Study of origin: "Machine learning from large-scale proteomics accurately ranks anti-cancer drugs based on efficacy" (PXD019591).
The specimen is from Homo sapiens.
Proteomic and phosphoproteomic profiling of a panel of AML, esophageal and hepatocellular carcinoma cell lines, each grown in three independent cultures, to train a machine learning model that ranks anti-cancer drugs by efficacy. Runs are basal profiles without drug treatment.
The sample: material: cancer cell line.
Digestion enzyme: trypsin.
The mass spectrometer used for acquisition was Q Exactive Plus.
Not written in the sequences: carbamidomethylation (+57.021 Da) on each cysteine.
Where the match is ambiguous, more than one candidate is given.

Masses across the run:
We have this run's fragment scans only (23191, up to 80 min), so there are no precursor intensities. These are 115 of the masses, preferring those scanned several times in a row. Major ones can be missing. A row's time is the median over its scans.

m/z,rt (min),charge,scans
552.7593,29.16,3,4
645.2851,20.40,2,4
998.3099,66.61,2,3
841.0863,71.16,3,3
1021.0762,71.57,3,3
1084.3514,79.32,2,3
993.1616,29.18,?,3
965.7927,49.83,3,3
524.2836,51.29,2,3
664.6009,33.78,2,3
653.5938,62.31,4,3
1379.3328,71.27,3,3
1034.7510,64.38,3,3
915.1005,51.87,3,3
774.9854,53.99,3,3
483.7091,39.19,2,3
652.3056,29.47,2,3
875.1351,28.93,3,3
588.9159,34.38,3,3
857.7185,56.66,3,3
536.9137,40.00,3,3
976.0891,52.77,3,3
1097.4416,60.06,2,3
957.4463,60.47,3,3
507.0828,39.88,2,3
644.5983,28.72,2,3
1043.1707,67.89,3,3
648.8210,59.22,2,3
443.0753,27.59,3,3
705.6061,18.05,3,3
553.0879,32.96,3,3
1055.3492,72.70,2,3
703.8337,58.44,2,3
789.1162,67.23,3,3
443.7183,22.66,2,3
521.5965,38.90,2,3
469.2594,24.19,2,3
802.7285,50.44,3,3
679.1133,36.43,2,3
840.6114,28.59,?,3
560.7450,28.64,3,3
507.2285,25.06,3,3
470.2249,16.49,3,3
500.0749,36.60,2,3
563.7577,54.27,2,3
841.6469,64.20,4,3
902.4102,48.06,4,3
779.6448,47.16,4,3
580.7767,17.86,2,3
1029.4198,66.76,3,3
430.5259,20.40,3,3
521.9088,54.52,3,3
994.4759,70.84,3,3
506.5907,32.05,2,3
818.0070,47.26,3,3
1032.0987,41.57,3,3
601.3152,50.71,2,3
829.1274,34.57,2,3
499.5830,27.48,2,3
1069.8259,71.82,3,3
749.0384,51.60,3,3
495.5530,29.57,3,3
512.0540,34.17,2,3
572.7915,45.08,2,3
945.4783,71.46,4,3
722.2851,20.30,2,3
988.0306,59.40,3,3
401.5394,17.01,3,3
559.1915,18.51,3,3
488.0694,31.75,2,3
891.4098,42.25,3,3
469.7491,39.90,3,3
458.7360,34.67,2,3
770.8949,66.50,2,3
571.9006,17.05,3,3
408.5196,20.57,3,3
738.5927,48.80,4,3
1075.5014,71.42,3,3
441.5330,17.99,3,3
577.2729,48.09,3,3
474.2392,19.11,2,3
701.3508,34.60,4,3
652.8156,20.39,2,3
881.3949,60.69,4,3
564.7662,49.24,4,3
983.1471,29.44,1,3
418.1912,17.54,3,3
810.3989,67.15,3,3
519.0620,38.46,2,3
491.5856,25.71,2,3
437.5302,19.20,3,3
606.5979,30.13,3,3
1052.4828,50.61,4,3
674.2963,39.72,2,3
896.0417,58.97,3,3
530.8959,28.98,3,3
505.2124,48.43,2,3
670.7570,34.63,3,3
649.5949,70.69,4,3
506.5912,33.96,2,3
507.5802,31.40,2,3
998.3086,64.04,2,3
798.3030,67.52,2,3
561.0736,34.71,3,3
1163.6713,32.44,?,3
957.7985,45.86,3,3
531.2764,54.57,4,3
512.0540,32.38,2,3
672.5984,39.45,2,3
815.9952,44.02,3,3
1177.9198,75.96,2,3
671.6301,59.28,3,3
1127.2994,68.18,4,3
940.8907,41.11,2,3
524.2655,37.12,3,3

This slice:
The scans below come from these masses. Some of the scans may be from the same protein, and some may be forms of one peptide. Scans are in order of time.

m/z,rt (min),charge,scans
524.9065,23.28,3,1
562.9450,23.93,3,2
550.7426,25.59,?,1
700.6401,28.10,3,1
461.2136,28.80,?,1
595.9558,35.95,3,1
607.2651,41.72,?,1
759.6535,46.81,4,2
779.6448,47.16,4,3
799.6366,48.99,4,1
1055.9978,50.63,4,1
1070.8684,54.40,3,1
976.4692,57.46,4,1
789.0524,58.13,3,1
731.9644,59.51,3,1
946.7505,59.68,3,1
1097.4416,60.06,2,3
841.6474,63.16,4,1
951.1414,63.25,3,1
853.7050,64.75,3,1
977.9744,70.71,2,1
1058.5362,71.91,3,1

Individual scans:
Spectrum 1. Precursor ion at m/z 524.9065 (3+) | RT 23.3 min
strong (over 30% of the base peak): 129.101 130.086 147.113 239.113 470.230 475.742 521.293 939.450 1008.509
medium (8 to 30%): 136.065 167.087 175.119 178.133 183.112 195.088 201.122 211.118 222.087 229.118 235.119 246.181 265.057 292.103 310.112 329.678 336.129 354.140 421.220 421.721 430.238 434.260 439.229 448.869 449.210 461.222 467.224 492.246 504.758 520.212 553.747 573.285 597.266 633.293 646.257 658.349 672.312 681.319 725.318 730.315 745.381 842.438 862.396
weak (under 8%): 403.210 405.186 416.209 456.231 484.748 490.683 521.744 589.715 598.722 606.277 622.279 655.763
Peak identities: {"y1-18": 129.101, "y1-17": 130.086, "y1": 147.113, "a2": 201.122, "b2": 229.118, "y2": 246.181, "y6^2": 329.678, "DTH-18 internal": 336.129, "DTH internal": 354.140, "y8^2": 421.721, "y4": 434.260, "a4": 439.229, "y12^3": 448.869, "b4-18": 449.210, "y9-98^2": 456.231, "b4": 467.224, "prec-98^3": 492.246, "y10-98^2": 504.758, "y5": 521.293, "y10^2": 553.747, "y11-98^2": 573.285, "PSHSST internal": 597.266, "y11^2": 622.279, "b6-98": 633.293, "y6": 658.349, "y13-98^2": 681.319, "y13^2": 730.315, "y7": 745.381, "y8": 842.438, "y10-98": 1008.509}
Suggested sequence: IDTHPS(ph)PSHSSTVK (high)
Protein: THO complex subunit 2 (THOC2, Q8NI27)

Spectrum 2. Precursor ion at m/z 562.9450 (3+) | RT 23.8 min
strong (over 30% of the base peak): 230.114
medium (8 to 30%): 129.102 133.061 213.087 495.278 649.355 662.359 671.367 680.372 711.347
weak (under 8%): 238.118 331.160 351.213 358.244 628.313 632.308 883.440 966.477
Peak identities: {"y1": 133.061, "y2-17": 213.087, "y2": 230.114, "y3": 331.160, "PPR internal": 351.213, "b3": 358.244, "b9-98^2": 495.278, "b11^2": 628.313, "b13-98^2": 680.372}
Suggested sequence: KTKPPRPDS(ph)PATTPN (fairly high)
Protein: ETS-related transcription factor Elf-1 (ELF1, P32519)

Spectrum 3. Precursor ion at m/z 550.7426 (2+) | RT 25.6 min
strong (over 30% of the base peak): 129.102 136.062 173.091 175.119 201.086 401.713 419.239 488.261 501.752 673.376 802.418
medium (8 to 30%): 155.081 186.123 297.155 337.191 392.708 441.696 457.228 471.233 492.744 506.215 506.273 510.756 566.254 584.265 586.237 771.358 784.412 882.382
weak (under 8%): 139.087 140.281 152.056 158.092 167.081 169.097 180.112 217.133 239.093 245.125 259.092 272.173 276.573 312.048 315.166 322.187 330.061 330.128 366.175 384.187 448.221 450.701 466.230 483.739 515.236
Peak identities: {"y1-17": 158.092, "a2": 173.091, "y1": 175.119, "GK internal": 186.123, "b2": 201.086, "EE internal": 259.092, "EGK-18 internal": 297.155, "EGK internal": 315.166, "y2": 322.187, "b3": 330.128, "y6-98^2": 337.191, "y7-98^2": 401.713, "y3": 419.239, "y7-18^2": 441.696, "y7^2": 450.701, "y8-98^2": 466.230, "y4-98": 488.261, "prec-98^2": 501.752, "y8-18^2": 506.215, "b6-98": 584.265, "y4": 586.237, "y6-98": 673.376, "y6": 771.358, "y7-98": 802.418, "y7-18": 882.382}
Suggested sequence: AEEGKS(ph)PFR (high)
Protein: Zinc finger protein 609 (ZNF609, O15014)

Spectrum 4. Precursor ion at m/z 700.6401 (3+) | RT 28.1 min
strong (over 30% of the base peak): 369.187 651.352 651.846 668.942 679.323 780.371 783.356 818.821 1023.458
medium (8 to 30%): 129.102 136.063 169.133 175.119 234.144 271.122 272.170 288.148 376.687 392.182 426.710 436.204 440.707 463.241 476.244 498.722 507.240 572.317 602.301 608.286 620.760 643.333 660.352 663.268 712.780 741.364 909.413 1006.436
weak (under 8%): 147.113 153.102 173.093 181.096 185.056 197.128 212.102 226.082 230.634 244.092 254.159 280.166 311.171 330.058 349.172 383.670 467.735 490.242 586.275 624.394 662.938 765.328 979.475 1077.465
Peak identities: {"y1-18": 129.102, "b2-17^2": 136.063, "y1": 147.113, "y2": 234.144, "b2-17": 271.122, "b2": 288.148, "PVN internal": 311.171, "y3": 349.172, "b7-98^2": 392.182, "y4": 436.204, "b8-98^2": 440.707, "b9-98^2": 490.242, "y5": 507.240, "b5": 586.275, "y6": 608.286, "y7": 679.323, "y8": 780.371, "b7-98": 783.356, "y9": 909.413, "b9-98": 979.475, "y10-17": 1006.436, "y10": 1023.458}
Suggested sequence: MRPNSNT(ph)PVNETATASDSK (high)
Protein: Zinc finger protein 609 (ZNF609, O15014)

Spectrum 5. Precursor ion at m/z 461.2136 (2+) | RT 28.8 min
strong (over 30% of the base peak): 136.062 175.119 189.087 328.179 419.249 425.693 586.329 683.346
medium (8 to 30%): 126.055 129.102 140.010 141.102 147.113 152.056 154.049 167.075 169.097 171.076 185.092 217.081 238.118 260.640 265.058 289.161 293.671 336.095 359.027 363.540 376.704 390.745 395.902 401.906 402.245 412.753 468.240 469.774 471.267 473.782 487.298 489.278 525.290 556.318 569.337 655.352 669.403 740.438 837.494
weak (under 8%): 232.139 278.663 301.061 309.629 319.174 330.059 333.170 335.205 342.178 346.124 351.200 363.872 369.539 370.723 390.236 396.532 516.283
Peak identities: {"a2": 141.102, "b2": 169.097, "y1": 175.119, "b3-98": 238.118, "y2": 289.161, "y5^2": 293.671, "y6-98^2": 328.179, "b3": 336.095, "y7-98^2": 376.704, "y3": 402.245, "y7^2": 425.693, "y4-18": 471.267, "y4": 489.278, "y5": 586.329, "y6-98": 655.352}
Suggested sequence: APS(ph)PSINR (high)
Protein: Rab5 GDP/GTP exchange factor (RABGEF1, Q9UJ41)

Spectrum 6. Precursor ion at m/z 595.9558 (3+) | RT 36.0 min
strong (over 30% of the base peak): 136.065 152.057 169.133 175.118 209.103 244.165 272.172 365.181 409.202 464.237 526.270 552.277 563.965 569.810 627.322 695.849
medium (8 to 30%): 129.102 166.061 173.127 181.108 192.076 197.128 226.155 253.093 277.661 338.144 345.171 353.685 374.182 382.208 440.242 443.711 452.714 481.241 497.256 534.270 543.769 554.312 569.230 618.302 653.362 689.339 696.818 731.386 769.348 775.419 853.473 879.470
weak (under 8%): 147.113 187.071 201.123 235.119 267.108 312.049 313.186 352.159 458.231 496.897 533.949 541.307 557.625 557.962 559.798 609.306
Peak identities: {"y1-18": 129.102, "y1": 147.113, "a2": 181.108, "b2": 209.103, "y2-18": 226.155, "y2": 244.165, "y3-98": 313.186, "b3": 338.144, "b6^2": 345.171, "b7^2": 409.202, "b8-18^2": 443.711, "b8^2": 452.714, "HETL internal": 481.241, "b5-18": 534.270, "b10-18^2": 543.769, "b5": 552.277, "y5": 569.230, "b11^2": 609.306, "b6": 689.339, "y7": 769.348}
Suggested sequence: AHETLHQSLSLASS(ph)PK (fairly high)
Protein: M-phase inducer phosphatase 1 (CDC25A, P30304)

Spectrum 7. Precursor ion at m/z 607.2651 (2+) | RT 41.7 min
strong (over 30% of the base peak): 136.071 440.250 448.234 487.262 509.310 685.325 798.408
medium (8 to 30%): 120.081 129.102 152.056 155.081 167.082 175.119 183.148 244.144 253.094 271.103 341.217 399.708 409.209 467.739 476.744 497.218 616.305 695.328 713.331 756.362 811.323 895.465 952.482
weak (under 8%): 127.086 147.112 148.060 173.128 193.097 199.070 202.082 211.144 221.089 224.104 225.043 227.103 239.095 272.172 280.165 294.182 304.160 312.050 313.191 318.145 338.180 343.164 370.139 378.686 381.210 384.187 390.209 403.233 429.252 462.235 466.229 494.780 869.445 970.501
Peak identities: {"GP-28 internal": 127.086, "GP internal": 155.081, "y1": 175.119, "PL-28 internal": 183.148, "a2": 193.097, "PL internal": 211.144, "b2": 221.089, "EP internal": 227.103, "b3": 318.145, "y7-98^2": 343.164, "y4": 390.209, "y8-98^2": 399.708, "y9-98^2": 448.234, "y10-98^2": 476.744, "y5": 487.262, "y9^2": 497.218, "y6": 616.305, "y7-98": 685.325, "y8-98": 798.408, "y9-98": 895.465, "y10-98": 952.482}
Suggested sequence: YGPLS(ph)EPGSAR (high)
Protein: WD repeat-containing protein 13 (WDR13, Q9H1Z4)

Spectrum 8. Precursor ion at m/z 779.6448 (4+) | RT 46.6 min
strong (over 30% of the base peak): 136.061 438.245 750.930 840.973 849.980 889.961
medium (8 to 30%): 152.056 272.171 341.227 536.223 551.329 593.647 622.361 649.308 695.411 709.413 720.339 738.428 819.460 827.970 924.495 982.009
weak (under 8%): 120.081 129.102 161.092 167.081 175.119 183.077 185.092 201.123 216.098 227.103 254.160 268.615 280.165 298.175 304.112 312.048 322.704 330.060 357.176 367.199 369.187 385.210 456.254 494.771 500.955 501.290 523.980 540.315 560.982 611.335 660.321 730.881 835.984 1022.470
Peak identities: {"PS-18 internal": 167.081, "y1": 175.119, "PS internal": 185.092, "SL internal": 201.123, "SQ internal": 216.098, "y2-18": 254.160, "y4^2": 268.615, "y2": 272.171, "PSL-18 internal": 280.165, "PSL internal": 298.175, "b3": 341.227, "PSLS internal": 385.210, "y4-98": 438.245, "y4": 536.223, "b10^2": 540.315, "y5-98": 551.329, "y12-98^2": 611.335, "y6-98": 622.361, "y5": 649.308, "y12^2": 660.321, "b14^2": 709.413, "y6": 720.339, "b15-98^2": 750.930, "b17-98^2": 849.980, "b17-18^2": 889.961, "y9-98": 924.495, "b19-18^2": 982.009, "y9": 1022.470}
Suggested sequence: ALRPPHGPPRPGALT(ph)PTPSLSSQALPS(ph)PR (fairly high)
Protein: Endothelial cell-selective adhesion molecule (ESAM, Q96AP7)

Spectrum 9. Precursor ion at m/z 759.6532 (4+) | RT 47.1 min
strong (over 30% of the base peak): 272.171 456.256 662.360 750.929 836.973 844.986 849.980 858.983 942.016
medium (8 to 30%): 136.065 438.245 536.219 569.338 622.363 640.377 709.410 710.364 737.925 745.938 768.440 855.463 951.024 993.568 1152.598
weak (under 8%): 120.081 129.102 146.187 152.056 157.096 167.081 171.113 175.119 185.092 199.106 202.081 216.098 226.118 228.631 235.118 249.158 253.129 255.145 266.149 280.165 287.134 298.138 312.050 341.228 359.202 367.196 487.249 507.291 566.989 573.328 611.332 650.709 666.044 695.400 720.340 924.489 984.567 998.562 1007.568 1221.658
Against scan 8, the neutral mass is about 79.97 Da lighter. Shared peaks include that scan's b3, b14^2, y1 and y2. Moved by the same mass, divided by the ion's charge: scan 8's y4 to 456.256, y4^2 to 228.631, y5 to 569.338, y6 to 640.377.
Peak identities: {"PS-28 internal": 157.096, "PS-18 internal": 167.081, "TP-28 internal": 171.113, "y1": 175.119, "PS internal": 185.092, "TP internal": 199.106, "SQ internal": 216.098, "PGA internal": 226.118, "y4^2": 228.631, "PH internal": 235.118, "y2-17": 255.145, "y2": 272.171, "SQA internal": 287.134, "b3": 341.228, "y3": 359.202, "y4-18": 438.245, "y4": 456.256, "y5": 569.338, "y12-98^2": 611.332, "y6-18": 622.363, "y6": 640.377, "b14^2": 709.410, "b15-18^2": 750.929, "y7": 768.440, "b17-18^2": 849.980, "y8": 855.463, "b17^2": 858.983, "y9-98": 924.489, "b19-18^2": 942.016, "b19^2": 951.024, "b20-18^2": 998.562, "b20^2": 1007.568, "y12-98": 1221.658}
Suggested sequence: ALRPPHGPPRPGALTPTPSLS(ph)SQALPSPR (medium)
Protein: Endothelial cell-selective adhesion molecule (ESAM, Q96AP7), if the peptide is right

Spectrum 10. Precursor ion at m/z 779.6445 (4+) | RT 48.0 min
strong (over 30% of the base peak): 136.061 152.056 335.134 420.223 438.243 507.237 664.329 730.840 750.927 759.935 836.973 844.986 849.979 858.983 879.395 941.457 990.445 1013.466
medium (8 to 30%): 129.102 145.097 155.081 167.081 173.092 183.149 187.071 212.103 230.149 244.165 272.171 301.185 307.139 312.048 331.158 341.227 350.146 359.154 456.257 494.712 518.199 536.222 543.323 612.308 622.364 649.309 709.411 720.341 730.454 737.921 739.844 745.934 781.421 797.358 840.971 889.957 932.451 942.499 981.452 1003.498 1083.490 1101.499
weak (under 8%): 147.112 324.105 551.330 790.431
Peak identities: {"y2": 272.171, "b3": 341.227, "y4-98": 438.243, "y4": 536.222, "y5-98": 551.330, "y6-98": 622.364, "y5": 649.309, "b14^2": 709.411, "y6": 720.341, "b15-18^2": 750.927, "b15^2": 759.935, "b17-18^2": 849.979, "b17^2": 858.983}
Suggested sequence: ALRPPHGPPRPGALTPTPSLS(ph)SQALPS(ph)PR (very low) or ALRPPHGPPRPGALTPTPS(ph)LSSQALPS(ph)PR (very low) or ALRPPHGPPRPGALTPT(ph)PSLSSQALPS(ph)PR (very low) or ALRPPHGPPRPGALTPTPSLSS(ph)QALPS(ph)PR (very low)
The fragments leave the site open.
Protein: Endothelial cell-selective adhesion molecule (ESAM, Q96AP7), if the peptide is right

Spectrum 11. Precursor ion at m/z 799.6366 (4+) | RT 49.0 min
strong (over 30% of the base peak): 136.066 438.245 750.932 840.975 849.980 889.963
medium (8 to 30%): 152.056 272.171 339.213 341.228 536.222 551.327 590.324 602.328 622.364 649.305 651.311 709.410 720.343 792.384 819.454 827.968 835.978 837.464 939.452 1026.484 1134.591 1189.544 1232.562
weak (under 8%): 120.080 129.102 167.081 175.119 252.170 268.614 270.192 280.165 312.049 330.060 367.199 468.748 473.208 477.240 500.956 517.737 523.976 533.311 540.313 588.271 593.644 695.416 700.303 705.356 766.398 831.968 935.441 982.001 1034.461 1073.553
Compared with scan 8, the neutral mass is about 79.97 Da heavier. The peaks in common include that scan's b10^2, b14^2, y1, y2, y4, y4^2, y5 and y6. Moved by the same mass, divided by the ion's charge: that scan's y12^2 to 700.303.
Peak identities: {"y1": 175.119, "y4^2": 268.614, "LR internal": 270.192, "y2": 272.171, "b3": 341.228, "y4-98": 438.245, "y4": 536.222, "b10^2": 540.313, "y5-98": 551.327, "y6-98": 622.364, "y5": 649.305, "y12-98^2": 651.311, "y12^2": 700.303, "b14^2": 709.410, "y6": 720.343, "b15-98^2": 750.932, "b17-98^2": 849.980, "b17-18^2": 889.963, "y8": 935.441, "b19-98^2": 982.001}
Suggested sequence: ALRPPHGPPRPGALT(ph)PTPS(ph)LSSQALPS(ph)PR (low) or ALRPPHGPPRPGALT(ph)PTPSLS(ph)SQALPS(ph)PR (very low) or ALRPPHGPPRPGALTPT(ph)PS(ph)LSSQALPS(ph)PR (very low)
The fragments leave the site open.
Protein: Endothelial cell-selective adhesion molecule (ESAM, Q96AP7)

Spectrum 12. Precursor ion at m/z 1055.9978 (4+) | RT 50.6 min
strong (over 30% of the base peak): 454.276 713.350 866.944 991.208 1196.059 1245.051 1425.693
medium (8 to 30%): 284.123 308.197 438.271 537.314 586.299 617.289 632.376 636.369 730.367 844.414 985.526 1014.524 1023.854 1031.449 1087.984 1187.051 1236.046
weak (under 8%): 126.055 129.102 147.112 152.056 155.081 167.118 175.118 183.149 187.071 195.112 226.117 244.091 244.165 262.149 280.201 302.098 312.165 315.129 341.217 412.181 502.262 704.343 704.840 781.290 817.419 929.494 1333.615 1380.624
Peak identities: {"y1-18": 129.102, "y1": 147.112, "PG internal": 155.081, "PP-28 internal": 167.118, "AD internal": 187.071, "PP internal": 195.112, "b2-17": 226.117, "QD internal": 244.091, "y2": 244.165, "PGE internal": 284.123, "PPL internal": 308.197, "b3-18": 312.165, "ADQ internal": 315.129, "INL internal": 341.217, "ADQP internal": 412.181, "y5": 502.262, "b5": 586.299, "y6": 617.289, "y14-18^2": 704.343, "y14-17^2": 704.840, "y14^2": 713.350, "y7": 730.367, "y8": 844.414, "y17^2": 866.944, "y10": 1014.524, "b19^2": 1087.984, "b22-98^2": 1196.059, "b22-18^2": 1236.046, "b22^2": 1245.051, "y14": 1425.693}
Suggested sequence: KNSQQDLNT(ph)PDTRPAGLEEADQPPLPGEQGINLDNSGPK (low) or KNS(ph)QQDLNTPDTRPAGLEEADQPPLPGEQGINLDNSGPK (very low)
The fragments leave the site open.
Protein: Nuclear receptor coactivator 6 (NCOA6, Q14686)

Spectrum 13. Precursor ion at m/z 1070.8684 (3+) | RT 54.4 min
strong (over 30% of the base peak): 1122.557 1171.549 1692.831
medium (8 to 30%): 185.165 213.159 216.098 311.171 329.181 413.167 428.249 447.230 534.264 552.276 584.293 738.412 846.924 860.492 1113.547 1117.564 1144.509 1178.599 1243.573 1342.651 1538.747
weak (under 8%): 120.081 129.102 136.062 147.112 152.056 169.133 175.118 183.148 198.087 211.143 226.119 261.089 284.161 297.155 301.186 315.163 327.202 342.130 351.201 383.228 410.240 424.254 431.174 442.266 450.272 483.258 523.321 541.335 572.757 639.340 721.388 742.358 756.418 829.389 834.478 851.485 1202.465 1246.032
Peak identities: {"y1": 175.118, "IP-28 internal": 183.148, "a2": 185.165, "NT-18 internal": 198.087, "IP internal": 211.143, "b2": 213.159, "NT internal": 216.098, "VNT-18 internal": 297.155, "NTL-18 internal": 311.171, "VNT internal": 315.163, "b3": 327.202, "NTL internal": 329.181, "PGPV internal": 351.201, "b4-18": 410.240, "b4": 428.249, "LNTI internal": 442.266, "y4": 447.230, "PGPVV internal": 450.272, "PSLGQ internal": 483.258, "b5-18": 523.321, "b5": 541.335, "y11^2": 572.757, "y5": 584.293, "b7-18": 738.412, "y7": 742.358, "b7": 756.418, "y8": 829.389, "y17^2": 846.924, "y23-98^2": 1122.557, "y11": 1144.509, "y23^2": 1171.549, "y12": 1243.573, "y13": 1342.651, "y15": 1538.747, "y17": 1692.831}
Suggested sequence: LVNTLNTIPSLGQS(ph)PGPVVVSNNSSAHGSQR (medium) or LVNTLNTIPS(ph)LGQSPGPVVVSNNSSAHGSQR (very low)
The fragments leave the site open.
Protein: Pogo transposable element with ZNF domain (POGZ, Q7Z3K3)

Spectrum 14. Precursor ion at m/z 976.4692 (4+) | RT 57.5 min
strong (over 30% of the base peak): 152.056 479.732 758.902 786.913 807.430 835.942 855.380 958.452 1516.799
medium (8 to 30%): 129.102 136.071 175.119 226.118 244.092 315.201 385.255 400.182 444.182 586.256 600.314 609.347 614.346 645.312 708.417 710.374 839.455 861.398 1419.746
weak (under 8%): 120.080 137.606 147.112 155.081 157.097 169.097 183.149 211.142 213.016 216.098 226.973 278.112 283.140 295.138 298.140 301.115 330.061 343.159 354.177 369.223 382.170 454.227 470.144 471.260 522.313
Peak identities: {"a2": 129.102, "GP internal": 155.081, "b2": 157.097, "y1": 175.119, "PL-28 internal": 183.149, "PL internal": 211.142, "SQ internal": 216.098, "QP internal": 226.118, "GGE internal": 244.092, "PQG internal": 283.140, "VGGE internal": 343.159, "PQQ internal": 354.177, "b5-18": 382.170, "y3": 385.255, "b5": 400.182, "y4": 522.313, "y5": 609.347, "y6": 708.417, "y12^2": 710.374, "y13^2": 758.902, "y14^2": 807.430, "y15^2": 835.942, "y7": 839.455, "y12": 1419.746, "y13": 1516.799}
Suggested sequence: GVGGEVYSQPPHMLS(ph)PQGSLMGPPPQQNLMVSHPLR (low) or GVGGEVYS(ph)QPPHMLSPQGSLMGPPPQQNLMVSHPLR (very low) or GVGGEVYSQPPHMLSPQGS(ph)LMGPPPQQNLMVSHPLR (very low) or GVGGEVY(ph)SQPPHMLSPQGSLMGPPPQQNLMVSHPLR (very low)
The fragments leave the site open.
Protein: B-cell CLL/lymphoma 9-like protein (BCL9L, Q86UU0)

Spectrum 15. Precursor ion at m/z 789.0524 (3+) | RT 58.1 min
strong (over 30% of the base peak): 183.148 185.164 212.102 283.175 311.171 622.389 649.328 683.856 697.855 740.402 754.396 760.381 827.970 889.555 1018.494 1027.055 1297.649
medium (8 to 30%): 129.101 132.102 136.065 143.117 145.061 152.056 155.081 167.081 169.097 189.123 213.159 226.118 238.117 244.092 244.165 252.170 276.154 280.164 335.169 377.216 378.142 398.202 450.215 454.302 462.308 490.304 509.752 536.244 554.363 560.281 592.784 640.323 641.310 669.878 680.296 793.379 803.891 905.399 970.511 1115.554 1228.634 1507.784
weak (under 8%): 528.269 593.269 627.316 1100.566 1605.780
Peak identities: {"y1": 132.102, "a2": 183.148, "y2": 189.123, "PGG internal": 212.102, "DGA internal": 244.092, "y3": 276.154, "PGGV internal": 311.171, "PIS(ph) internal": 378.142, "PGGVS internal": 398.202, "y5": 450.215, "b10^2": 509.752, "b5": 528.269, "b13-98^2": 649.328, "b14-98^2": 697.855, "b15-98^2": 754.396, "y9": 760.381, "b8": 793.379, "y11": 970.511, "b10": 1018.494, "b11": 1115.554, "b12": 1228.634, "b13-98": 1297.649, "b15-98": 1507.784, "b15": 1605.780}
Suggested sequence: LPTTDGAHPQPIS(ph)PIPGGVSSSGL (high)
Protein: Endothelial cell-selective adhesion molecule (ESAM, Q96AP7)

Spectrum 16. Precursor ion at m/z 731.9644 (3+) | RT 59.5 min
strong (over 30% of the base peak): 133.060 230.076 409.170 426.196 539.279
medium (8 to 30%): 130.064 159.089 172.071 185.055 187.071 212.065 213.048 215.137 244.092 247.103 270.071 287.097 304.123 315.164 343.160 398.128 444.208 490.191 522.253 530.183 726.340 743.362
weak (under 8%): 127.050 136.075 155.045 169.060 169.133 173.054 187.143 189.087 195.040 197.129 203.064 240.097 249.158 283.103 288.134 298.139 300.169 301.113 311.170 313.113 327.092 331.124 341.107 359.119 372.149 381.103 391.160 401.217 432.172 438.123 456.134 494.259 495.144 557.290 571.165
Peak identities: {"y1": 133.060, "imm W": 159.089, "GE-18 internal": 169.060, "GN internal": 172.071, "DG internal": 173.054, "SD-18 internal": 185.055, "GE internal": 187.071, "LT-28 internal": 187.143, "TS internal": 189.087, "LT-18 internal": 197.129, "SD internal": 203.064, "b2-18": 212.065, "b2-17": 213.048, "LT internal": 215.137, "b2": 230.076, "DQ internal": 244.092, "y2": 247.103, "EGN-18 internal": 283.103, "y3-17": 287.097, "WT internal": 288.134, "LW internal": 300.169, "EGN internal": 301.113, "y3": 304.123, "SDQ-18 internal": 313.113, "a3": 315.164, "SDQ internal": 331.124, "b3": 343.160, "QDD internal": 359.119, "DQQ internal": 372.149, "TLW internal": 401.217, "b4-18": 426.196, "TSDQ internal": 432.172, "b4": 444.208, "y5": 490.191, "y6-17": 530.183, "b5-18": 539.279, "b5": 557.290, "b6-17": 726.340}
Suggested sequence: DNLTLWTSDQQDDDGGEGNN (fairly high)
Protein: 14-3-3 protein gamma (YWHAG, P61981)

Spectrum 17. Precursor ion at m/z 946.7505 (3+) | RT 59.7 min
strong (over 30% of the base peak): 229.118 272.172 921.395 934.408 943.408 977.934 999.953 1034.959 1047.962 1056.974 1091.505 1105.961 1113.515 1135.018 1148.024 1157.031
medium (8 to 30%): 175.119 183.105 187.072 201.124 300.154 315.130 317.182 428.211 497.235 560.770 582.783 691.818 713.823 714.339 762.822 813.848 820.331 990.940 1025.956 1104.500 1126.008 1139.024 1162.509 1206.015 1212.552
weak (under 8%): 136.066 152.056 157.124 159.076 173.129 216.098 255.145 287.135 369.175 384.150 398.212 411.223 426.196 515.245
Peak identities: {"DA-28 internal": 159.076, "y1": 175.119, "DA internal": 187.072, "a2": 201.124, "QS internal": 216.098, "b2": 229.118, "y2-17": 255.145, "y2": 272.172, "AQS internal": 287.135, "b3": 300.154, "DAQ internal": 315.130, "b4": 428.211, "b5-18": 497.235, "b5": 515.245, "y10-98^2": 582.783, "y12-98^2": 713.823, "y12^2": 762.822, "y13^2": 820.331, "y16-98^2": 943.408, "y17-98^2": 999.953, "y18-98^2": 1056.974, "y18^2": 1105.961, "y19-98^2": 1113.515, "y20-98^2": 1157.031, "y19^2": 1162.509, "y20^2": 1206.015}
Suggested sequence: LDAQSLNLSQEDFDRYMSGQTS(ph)PR (medium) or LDAQSLNLSQEDFDRYMS(ph)GQTSPR (very low) or LDAQSLNLSQEDFDRYMSGQT(ph)SPR (very low)
The fragments leave the site open.
Protein: Rab5 GDP/GTP exchange factor (RABGEF1, Q9UJ41)

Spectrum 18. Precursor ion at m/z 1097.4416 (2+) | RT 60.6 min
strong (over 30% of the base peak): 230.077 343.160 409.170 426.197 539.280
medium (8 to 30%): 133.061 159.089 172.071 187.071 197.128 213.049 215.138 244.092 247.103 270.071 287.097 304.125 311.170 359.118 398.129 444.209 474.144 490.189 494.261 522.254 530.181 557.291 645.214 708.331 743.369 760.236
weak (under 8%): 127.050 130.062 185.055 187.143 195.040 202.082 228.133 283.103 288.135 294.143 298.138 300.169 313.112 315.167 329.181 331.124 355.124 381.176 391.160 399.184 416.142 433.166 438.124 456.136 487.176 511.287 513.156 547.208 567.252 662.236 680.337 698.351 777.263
Same neutral mass as scan 16, at another charge. Recurring here: that scan's b2, b3, b4, b5, y1, y2, y3 and y5.
Peak identities: {"y1": 133.061, "GN internal": 172.071, "GE internal": 187.071, "LT-28 internal": 187.143, "LT-18 internal": 197.128, "a2": 202.082, "b2-17": 213.049, "LT internal": 215.138, "NL internal": 228.133, "b2": 230.077, "DQ internal": 244.092, "y2": 247.103, "y3-17": 287.097, "WT internal": 288.135, "LW internal": 300.169, "y3": 304.125, "NLT-18 internal": 311.170, "SDQ-18 internal": 313.112, "a3": 315.167, "NLT internal": 329.181, "SDQ internal": 331.124, "b3": 343.160, "QDD internal": 359.118, "y4-17": 416.142, "b4-18": 426.197, "y4": 433.166, "b4": 444.209, "QDDD internal": 474.144, "DQQD internal": 487.176, "y5": 490.189, "y6-17": 530.181, "b5-18": 539.280, "y6": 547.208, "b5": 557.291, "y7-17": 645.214, "y7": 662.236, "b6": 743.369, "y8-17": 760.236, "y8": 777.263}
Suggested sequence: DNLTLWTSDQQDDDGGEGNN (high)
Protein: 14-3-3 protein gamma (YWHAG, P61981)

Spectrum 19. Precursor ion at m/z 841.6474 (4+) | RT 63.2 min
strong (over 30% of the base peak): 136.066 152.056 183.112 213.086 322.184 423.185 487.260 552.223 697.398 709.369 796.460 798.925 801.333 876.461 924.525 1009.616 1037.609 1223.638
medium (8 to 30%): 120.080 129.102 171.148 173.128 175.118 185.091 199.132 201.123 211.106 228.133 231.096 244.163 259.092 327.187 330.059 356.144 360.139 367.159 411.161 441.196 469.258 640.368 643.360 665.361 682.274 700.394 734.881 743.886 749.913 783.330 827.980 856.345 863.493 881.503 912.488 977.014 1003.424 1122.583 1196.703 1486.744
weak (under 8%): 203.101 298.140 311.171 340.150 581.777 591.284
Peak identities: {"b2-17^2": 120.080, "y1": 175.118, "PPGD internal": 367.159, "y5": 487.260, "b6": 640.368, "b7": 697.398, "b8": 796.460, "y8": 856.345, "b9": 924.525, "y9": 1003.424, "a10": 1009.616, "b10": 1037.609}
Suggested sequence: RVVLGDGVQLPPGDYSTT(ph)PGGTLFSTT(ph)PGGTR (very low) or RVVLGDGVQLPPGDYS(ph)TTPGGTLFSTT(ph)PGGTR (very low) or RVVLGDGVQLPPGDYSTTPGGT(ph)LFSTT(ph)PGGTR (very low) or RVVLGDGVQLPPGDYSTT(ph)PGGTLFS(ph)TTPGGTR (very low)
The fragments leave the site open.
Protein: Eukaryotic translation initiation factor 4E-binding protein 1 (EIF4EBP1, Q13541), if the peptide is right

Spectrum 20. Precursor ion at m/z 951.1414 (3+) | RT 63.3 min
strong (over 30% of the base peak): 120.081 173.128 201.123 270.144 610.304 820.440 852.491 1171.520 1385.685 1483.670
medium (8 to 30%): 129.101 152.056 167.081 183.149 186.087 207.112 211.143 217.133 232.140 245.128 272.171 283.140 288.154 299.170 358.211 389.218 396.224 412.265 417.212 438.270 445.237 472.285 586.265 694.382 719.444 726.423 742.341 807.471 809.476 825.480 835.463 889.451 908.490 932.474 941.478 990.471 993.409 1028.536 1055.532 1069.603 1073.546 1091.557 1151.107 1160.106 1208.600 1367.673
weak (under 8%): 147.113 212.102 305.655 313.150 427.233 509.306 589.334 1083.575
Peak identities: {"imm F": 120.081, "a2": 173.128, "PI-28 internal": 183.149, "b2": 201.123, "PI internal": 211.143, "NP internal": 212.102, "FP-28 internal": 217.133, "y2": 232.140, "FP internal": 245.128, "b3-18": 270.144, "NPA internal": 283.140, "b3": 288.154, "y6^2": 305.655, "SQP internal": 313.150, "FPI internal": 358.211, "LNPA internal": 396.224, "b4-18": 417.212, "PILN internal": 438.270, "y9-98^2": 445.237, "y11^2": 586.265, "y6": 610.304, "y14^2": 742.341, "y8": 820.440, "y9-98": 889.451, "y19-98^2": 941.478, "y19^2": 990.471, "y11-98": 1073.546, "y23-98^2": 1160.106, "y11": 1171.520, "y14-98": 1385.685, "y14": 1483.670}
Suggested sequence: SLSFPILNPALSQPSQPSS(ph)PLPGSHGR (fairly high)
Protein: RING finger protein 214 (RNF214, Q8ND24)

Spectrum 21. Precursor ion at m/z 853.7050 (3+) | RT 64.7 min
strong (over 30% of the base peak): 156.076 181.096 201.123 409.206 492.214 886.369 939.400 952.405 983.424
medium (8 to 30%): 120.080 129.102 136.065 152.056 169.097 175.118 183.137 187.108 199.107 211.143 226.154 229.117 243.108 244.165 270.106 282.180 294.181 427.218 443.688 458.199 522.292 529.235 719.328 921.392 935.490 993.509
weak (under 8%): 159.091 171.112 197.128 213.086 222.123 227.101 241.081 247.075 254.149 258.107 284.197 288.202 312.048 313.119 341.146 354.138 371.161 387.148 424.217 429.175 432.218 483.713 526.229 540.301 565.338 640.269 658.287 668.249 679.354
Peak identities: {"y1": 156.076, "PT-28 internal": 171.112, "PT-18 internal": 181.096, "PT internal": 199.107, "a2": 201.123, "LP internal": 211.143, "EP internal": 227.101, "b2": 229.117, "y2": 243.108, "PGV internal": 254.149, "y3-17": 354.138, "PSSD internal": 387.148, "b4-18": 409.206, "b4": 427.218, "y8^2": 443.688, "y4": 458.199, "y9^2": 492.214, "b5-18": 522.292, "PPMEA internal": 526.229, "y5": 529.235, "b5": 540.301, "y6-18": 640.269, "y8": 886.369, "y9": 983.424}
Suggested sequence: DLPTIPGVTS(ph)PSSDEPPMEASQSH (low) or DLPTIPGVT(ph)SPSSDEPPMEASQSH (very low) or DLPTIPGVTSPS(ph)SDEPPMEASQSH (very low) or DLPTIPGVTSPSS(ph)DEPPMEASQSH (very low)
The fragments leave the site open.
Protein: Eukaryotic translation initiation factor 4E-binding protein 1 (EIF4EBP1, Q13541)

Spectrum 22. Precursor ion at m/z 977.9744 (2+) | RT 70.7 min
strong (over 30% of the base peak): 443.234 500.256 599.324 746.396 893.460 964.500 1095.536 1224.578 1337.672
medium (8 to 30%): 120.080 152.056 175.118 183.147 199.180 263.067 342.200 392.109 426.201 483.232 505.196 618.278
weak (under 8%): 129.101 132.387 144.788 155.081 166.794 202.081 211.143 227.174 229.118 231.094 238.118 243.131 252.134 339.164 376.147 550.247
Peak identities: {"imm F": 120.080, "GP internal": 155.081, "y1": 175.118, "a2": 199.180, "b2": 227.174, "LD internal": 229.118, "EL internal": 243.131, "DM(ox) internal": 263.067, "b3": 342.200, "DM(ox)E internal": 392.109, "y4": 443.234, "y5-17": 483.232, "y5": 500.256, "LDM(ox)E internal": 505.196, "y6": 599.324, "b5": 618.278, "y7": 746.396, "y8": 893.460, "y9": 964.500, "y10": 1095.536, "y11": 1224.578, "y12": 1337.672}
Suggested sequence: LLDM(ox)ELEMAFFVGPGNR (high)
Protein: Fumarylacetoacetase (FAH, P16930)

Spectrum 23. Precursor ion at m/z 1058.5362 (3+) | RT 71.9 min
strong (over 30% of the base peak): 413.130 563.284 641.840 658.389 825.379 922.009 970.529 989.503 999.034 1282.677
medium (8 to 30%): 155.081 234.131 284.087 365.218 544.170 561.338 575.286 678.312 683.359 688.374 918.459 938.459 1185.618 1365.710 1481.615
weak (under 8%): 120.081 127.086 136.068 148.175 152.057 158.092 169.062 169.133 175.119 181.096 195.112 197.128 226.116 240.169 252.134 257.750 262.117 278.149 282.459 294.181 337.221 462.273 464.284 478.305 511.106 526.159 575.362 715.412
Peak identities: {"imm F": 120.081, "GP-28 internal": 127.086, "GP internal": 155.081, "y1-17": 158.092, "PV-28 internal": 169.133, "y1": 175.119, "PP internal": 195.112, "PV internal": 197.128, "GPP internal": 252.134, "b2": 262.117, "PPV internal": 294.181, "LGPP internal": 365.218, "PPPGL internal": 462.273, "PPGLL internal": 478.305, "y5": 575.286, "y12^2": 641.840, "y13-98^2": 683.359, "y6": 688.374, "y8": 918.459, "y18-98^2": 922.009, "y19-98^2": 970.529, "y9": 989.503, "y20-98^2": 999.034, "y11": 1185.618, "y12": 1282.677, "y13-98": 1365.710}
Suggested sequence: NFSGTASTSLLGPPPGLLT(ph)PPVATELSQNAR (fairly high)
Protein: Cell cycle and apoptosis regulator protein 2 (CCAR2, Q8N163)

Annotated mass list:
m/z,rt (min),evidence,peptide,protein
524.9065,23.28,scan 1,IDTHPS(ph)PSHSSTVK,THOC2
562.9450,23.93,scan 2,KTKPPRPDS(ph)PATTPN,ELF1
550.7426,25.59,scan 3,AEEGKS(ph)PFR,ZNF609
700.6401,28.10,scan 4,MRPNSNT(ph)PVNETATASDSK,ZNF609
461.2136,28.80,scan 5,APS(ph)PSINR,RABGEF1
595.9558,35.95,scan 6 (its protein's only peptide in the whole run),AHETLHQSLSLASS(ph)PK,CDC25A (rests on one peptide)
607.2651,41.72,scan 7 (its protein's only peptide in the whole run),YGPLS(ph)EPGSAR,WDR13 (rests on one peptide)
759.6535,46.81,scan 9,ALRPPHGPPRPGALTPTPSLS(ph)SQALPSPR (uncertain),"ESAM, if the peptide is right"
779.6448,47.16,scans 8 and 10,ALRPPHGPPRPGALT(ph)PTPSLSSQALPS(ph)PR,ESAM
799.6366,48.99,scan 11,ALRPPHGPPRPGALT(ph)PTPS(ph)LSSQALPS(ph)PR (site uncertain),ESAM
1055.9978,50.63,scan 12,KNSQQDLNT(ph)PDTRPAGLEEADQPPLPGEQGINLDNSGPK (site uncertain),NCOA6
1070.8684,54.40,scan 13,LVNTLNTIPSLGQS(ph)PGPVVVSNNSSAHGSQR (site uncertain),POGZ
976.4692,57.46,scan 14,GVGGEVYSQPPHMLS(ph)PQGSLMGPPPQQNLMVSHPLR (site uncertain),BCL9L
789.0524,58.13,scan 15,LPTTDGAHPQPIS(ph)PIPGGVSSSGL,ESAM
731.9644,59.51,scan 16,DNLTLWTSDQQDDDGGEGNN,YWHAG
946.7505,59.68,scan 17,LDAQSLNLSQEDFDRYMSGQTS(ph)PR (site uncertain),RABGEF1
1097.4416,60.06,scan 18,DNLTLWTSDQQDDDGGEGNN,YWHAG
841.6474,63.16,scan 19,RVVLGDGVQLPPGDYSTT(ph)PGGTLFSTT(ph)PGGTR (only a guess),"EIF4EBP1, if the peptide is right"
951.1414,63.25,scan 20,SLSFPILNPALSQPSQPSS(ph)PLPGSHGR,RNF214
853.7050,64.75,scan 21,DLPTIPGVTS(ph)PSSDEPPMEASQSH (site uncertain),EIF4EBP1
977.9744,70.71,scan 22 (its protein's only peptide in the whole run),LLDM(ox)ELEMAFFVGPGNR,FAH (rests on one peptide)
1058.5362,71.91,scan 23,NFSGTASTSLLGPPPGLLT(ph)PPVATELSQNAR,CCAR2

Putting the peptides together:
- Scans 3 and 4: 2 peptides of Zinc finger protein 609 (ZNF609, O15014). These scans cover residues 375-393 and 753-761 of its 1411 residues.
- Scans 5 and 17: 2 peptides of Rab5 GDP/GTP exchange factor (RABGEF1, Q9UJ41). These scans cover residues 122-129 and 369-392 of its 491 residues.
- Scans 8, 11 and 15: 2 peptides of Endothelial cell-selective adhesion molecule (ESAM, Q96AP7). These scans cover residues 318-370 of its 390 residues. Scans 9 and 10 may belong here too.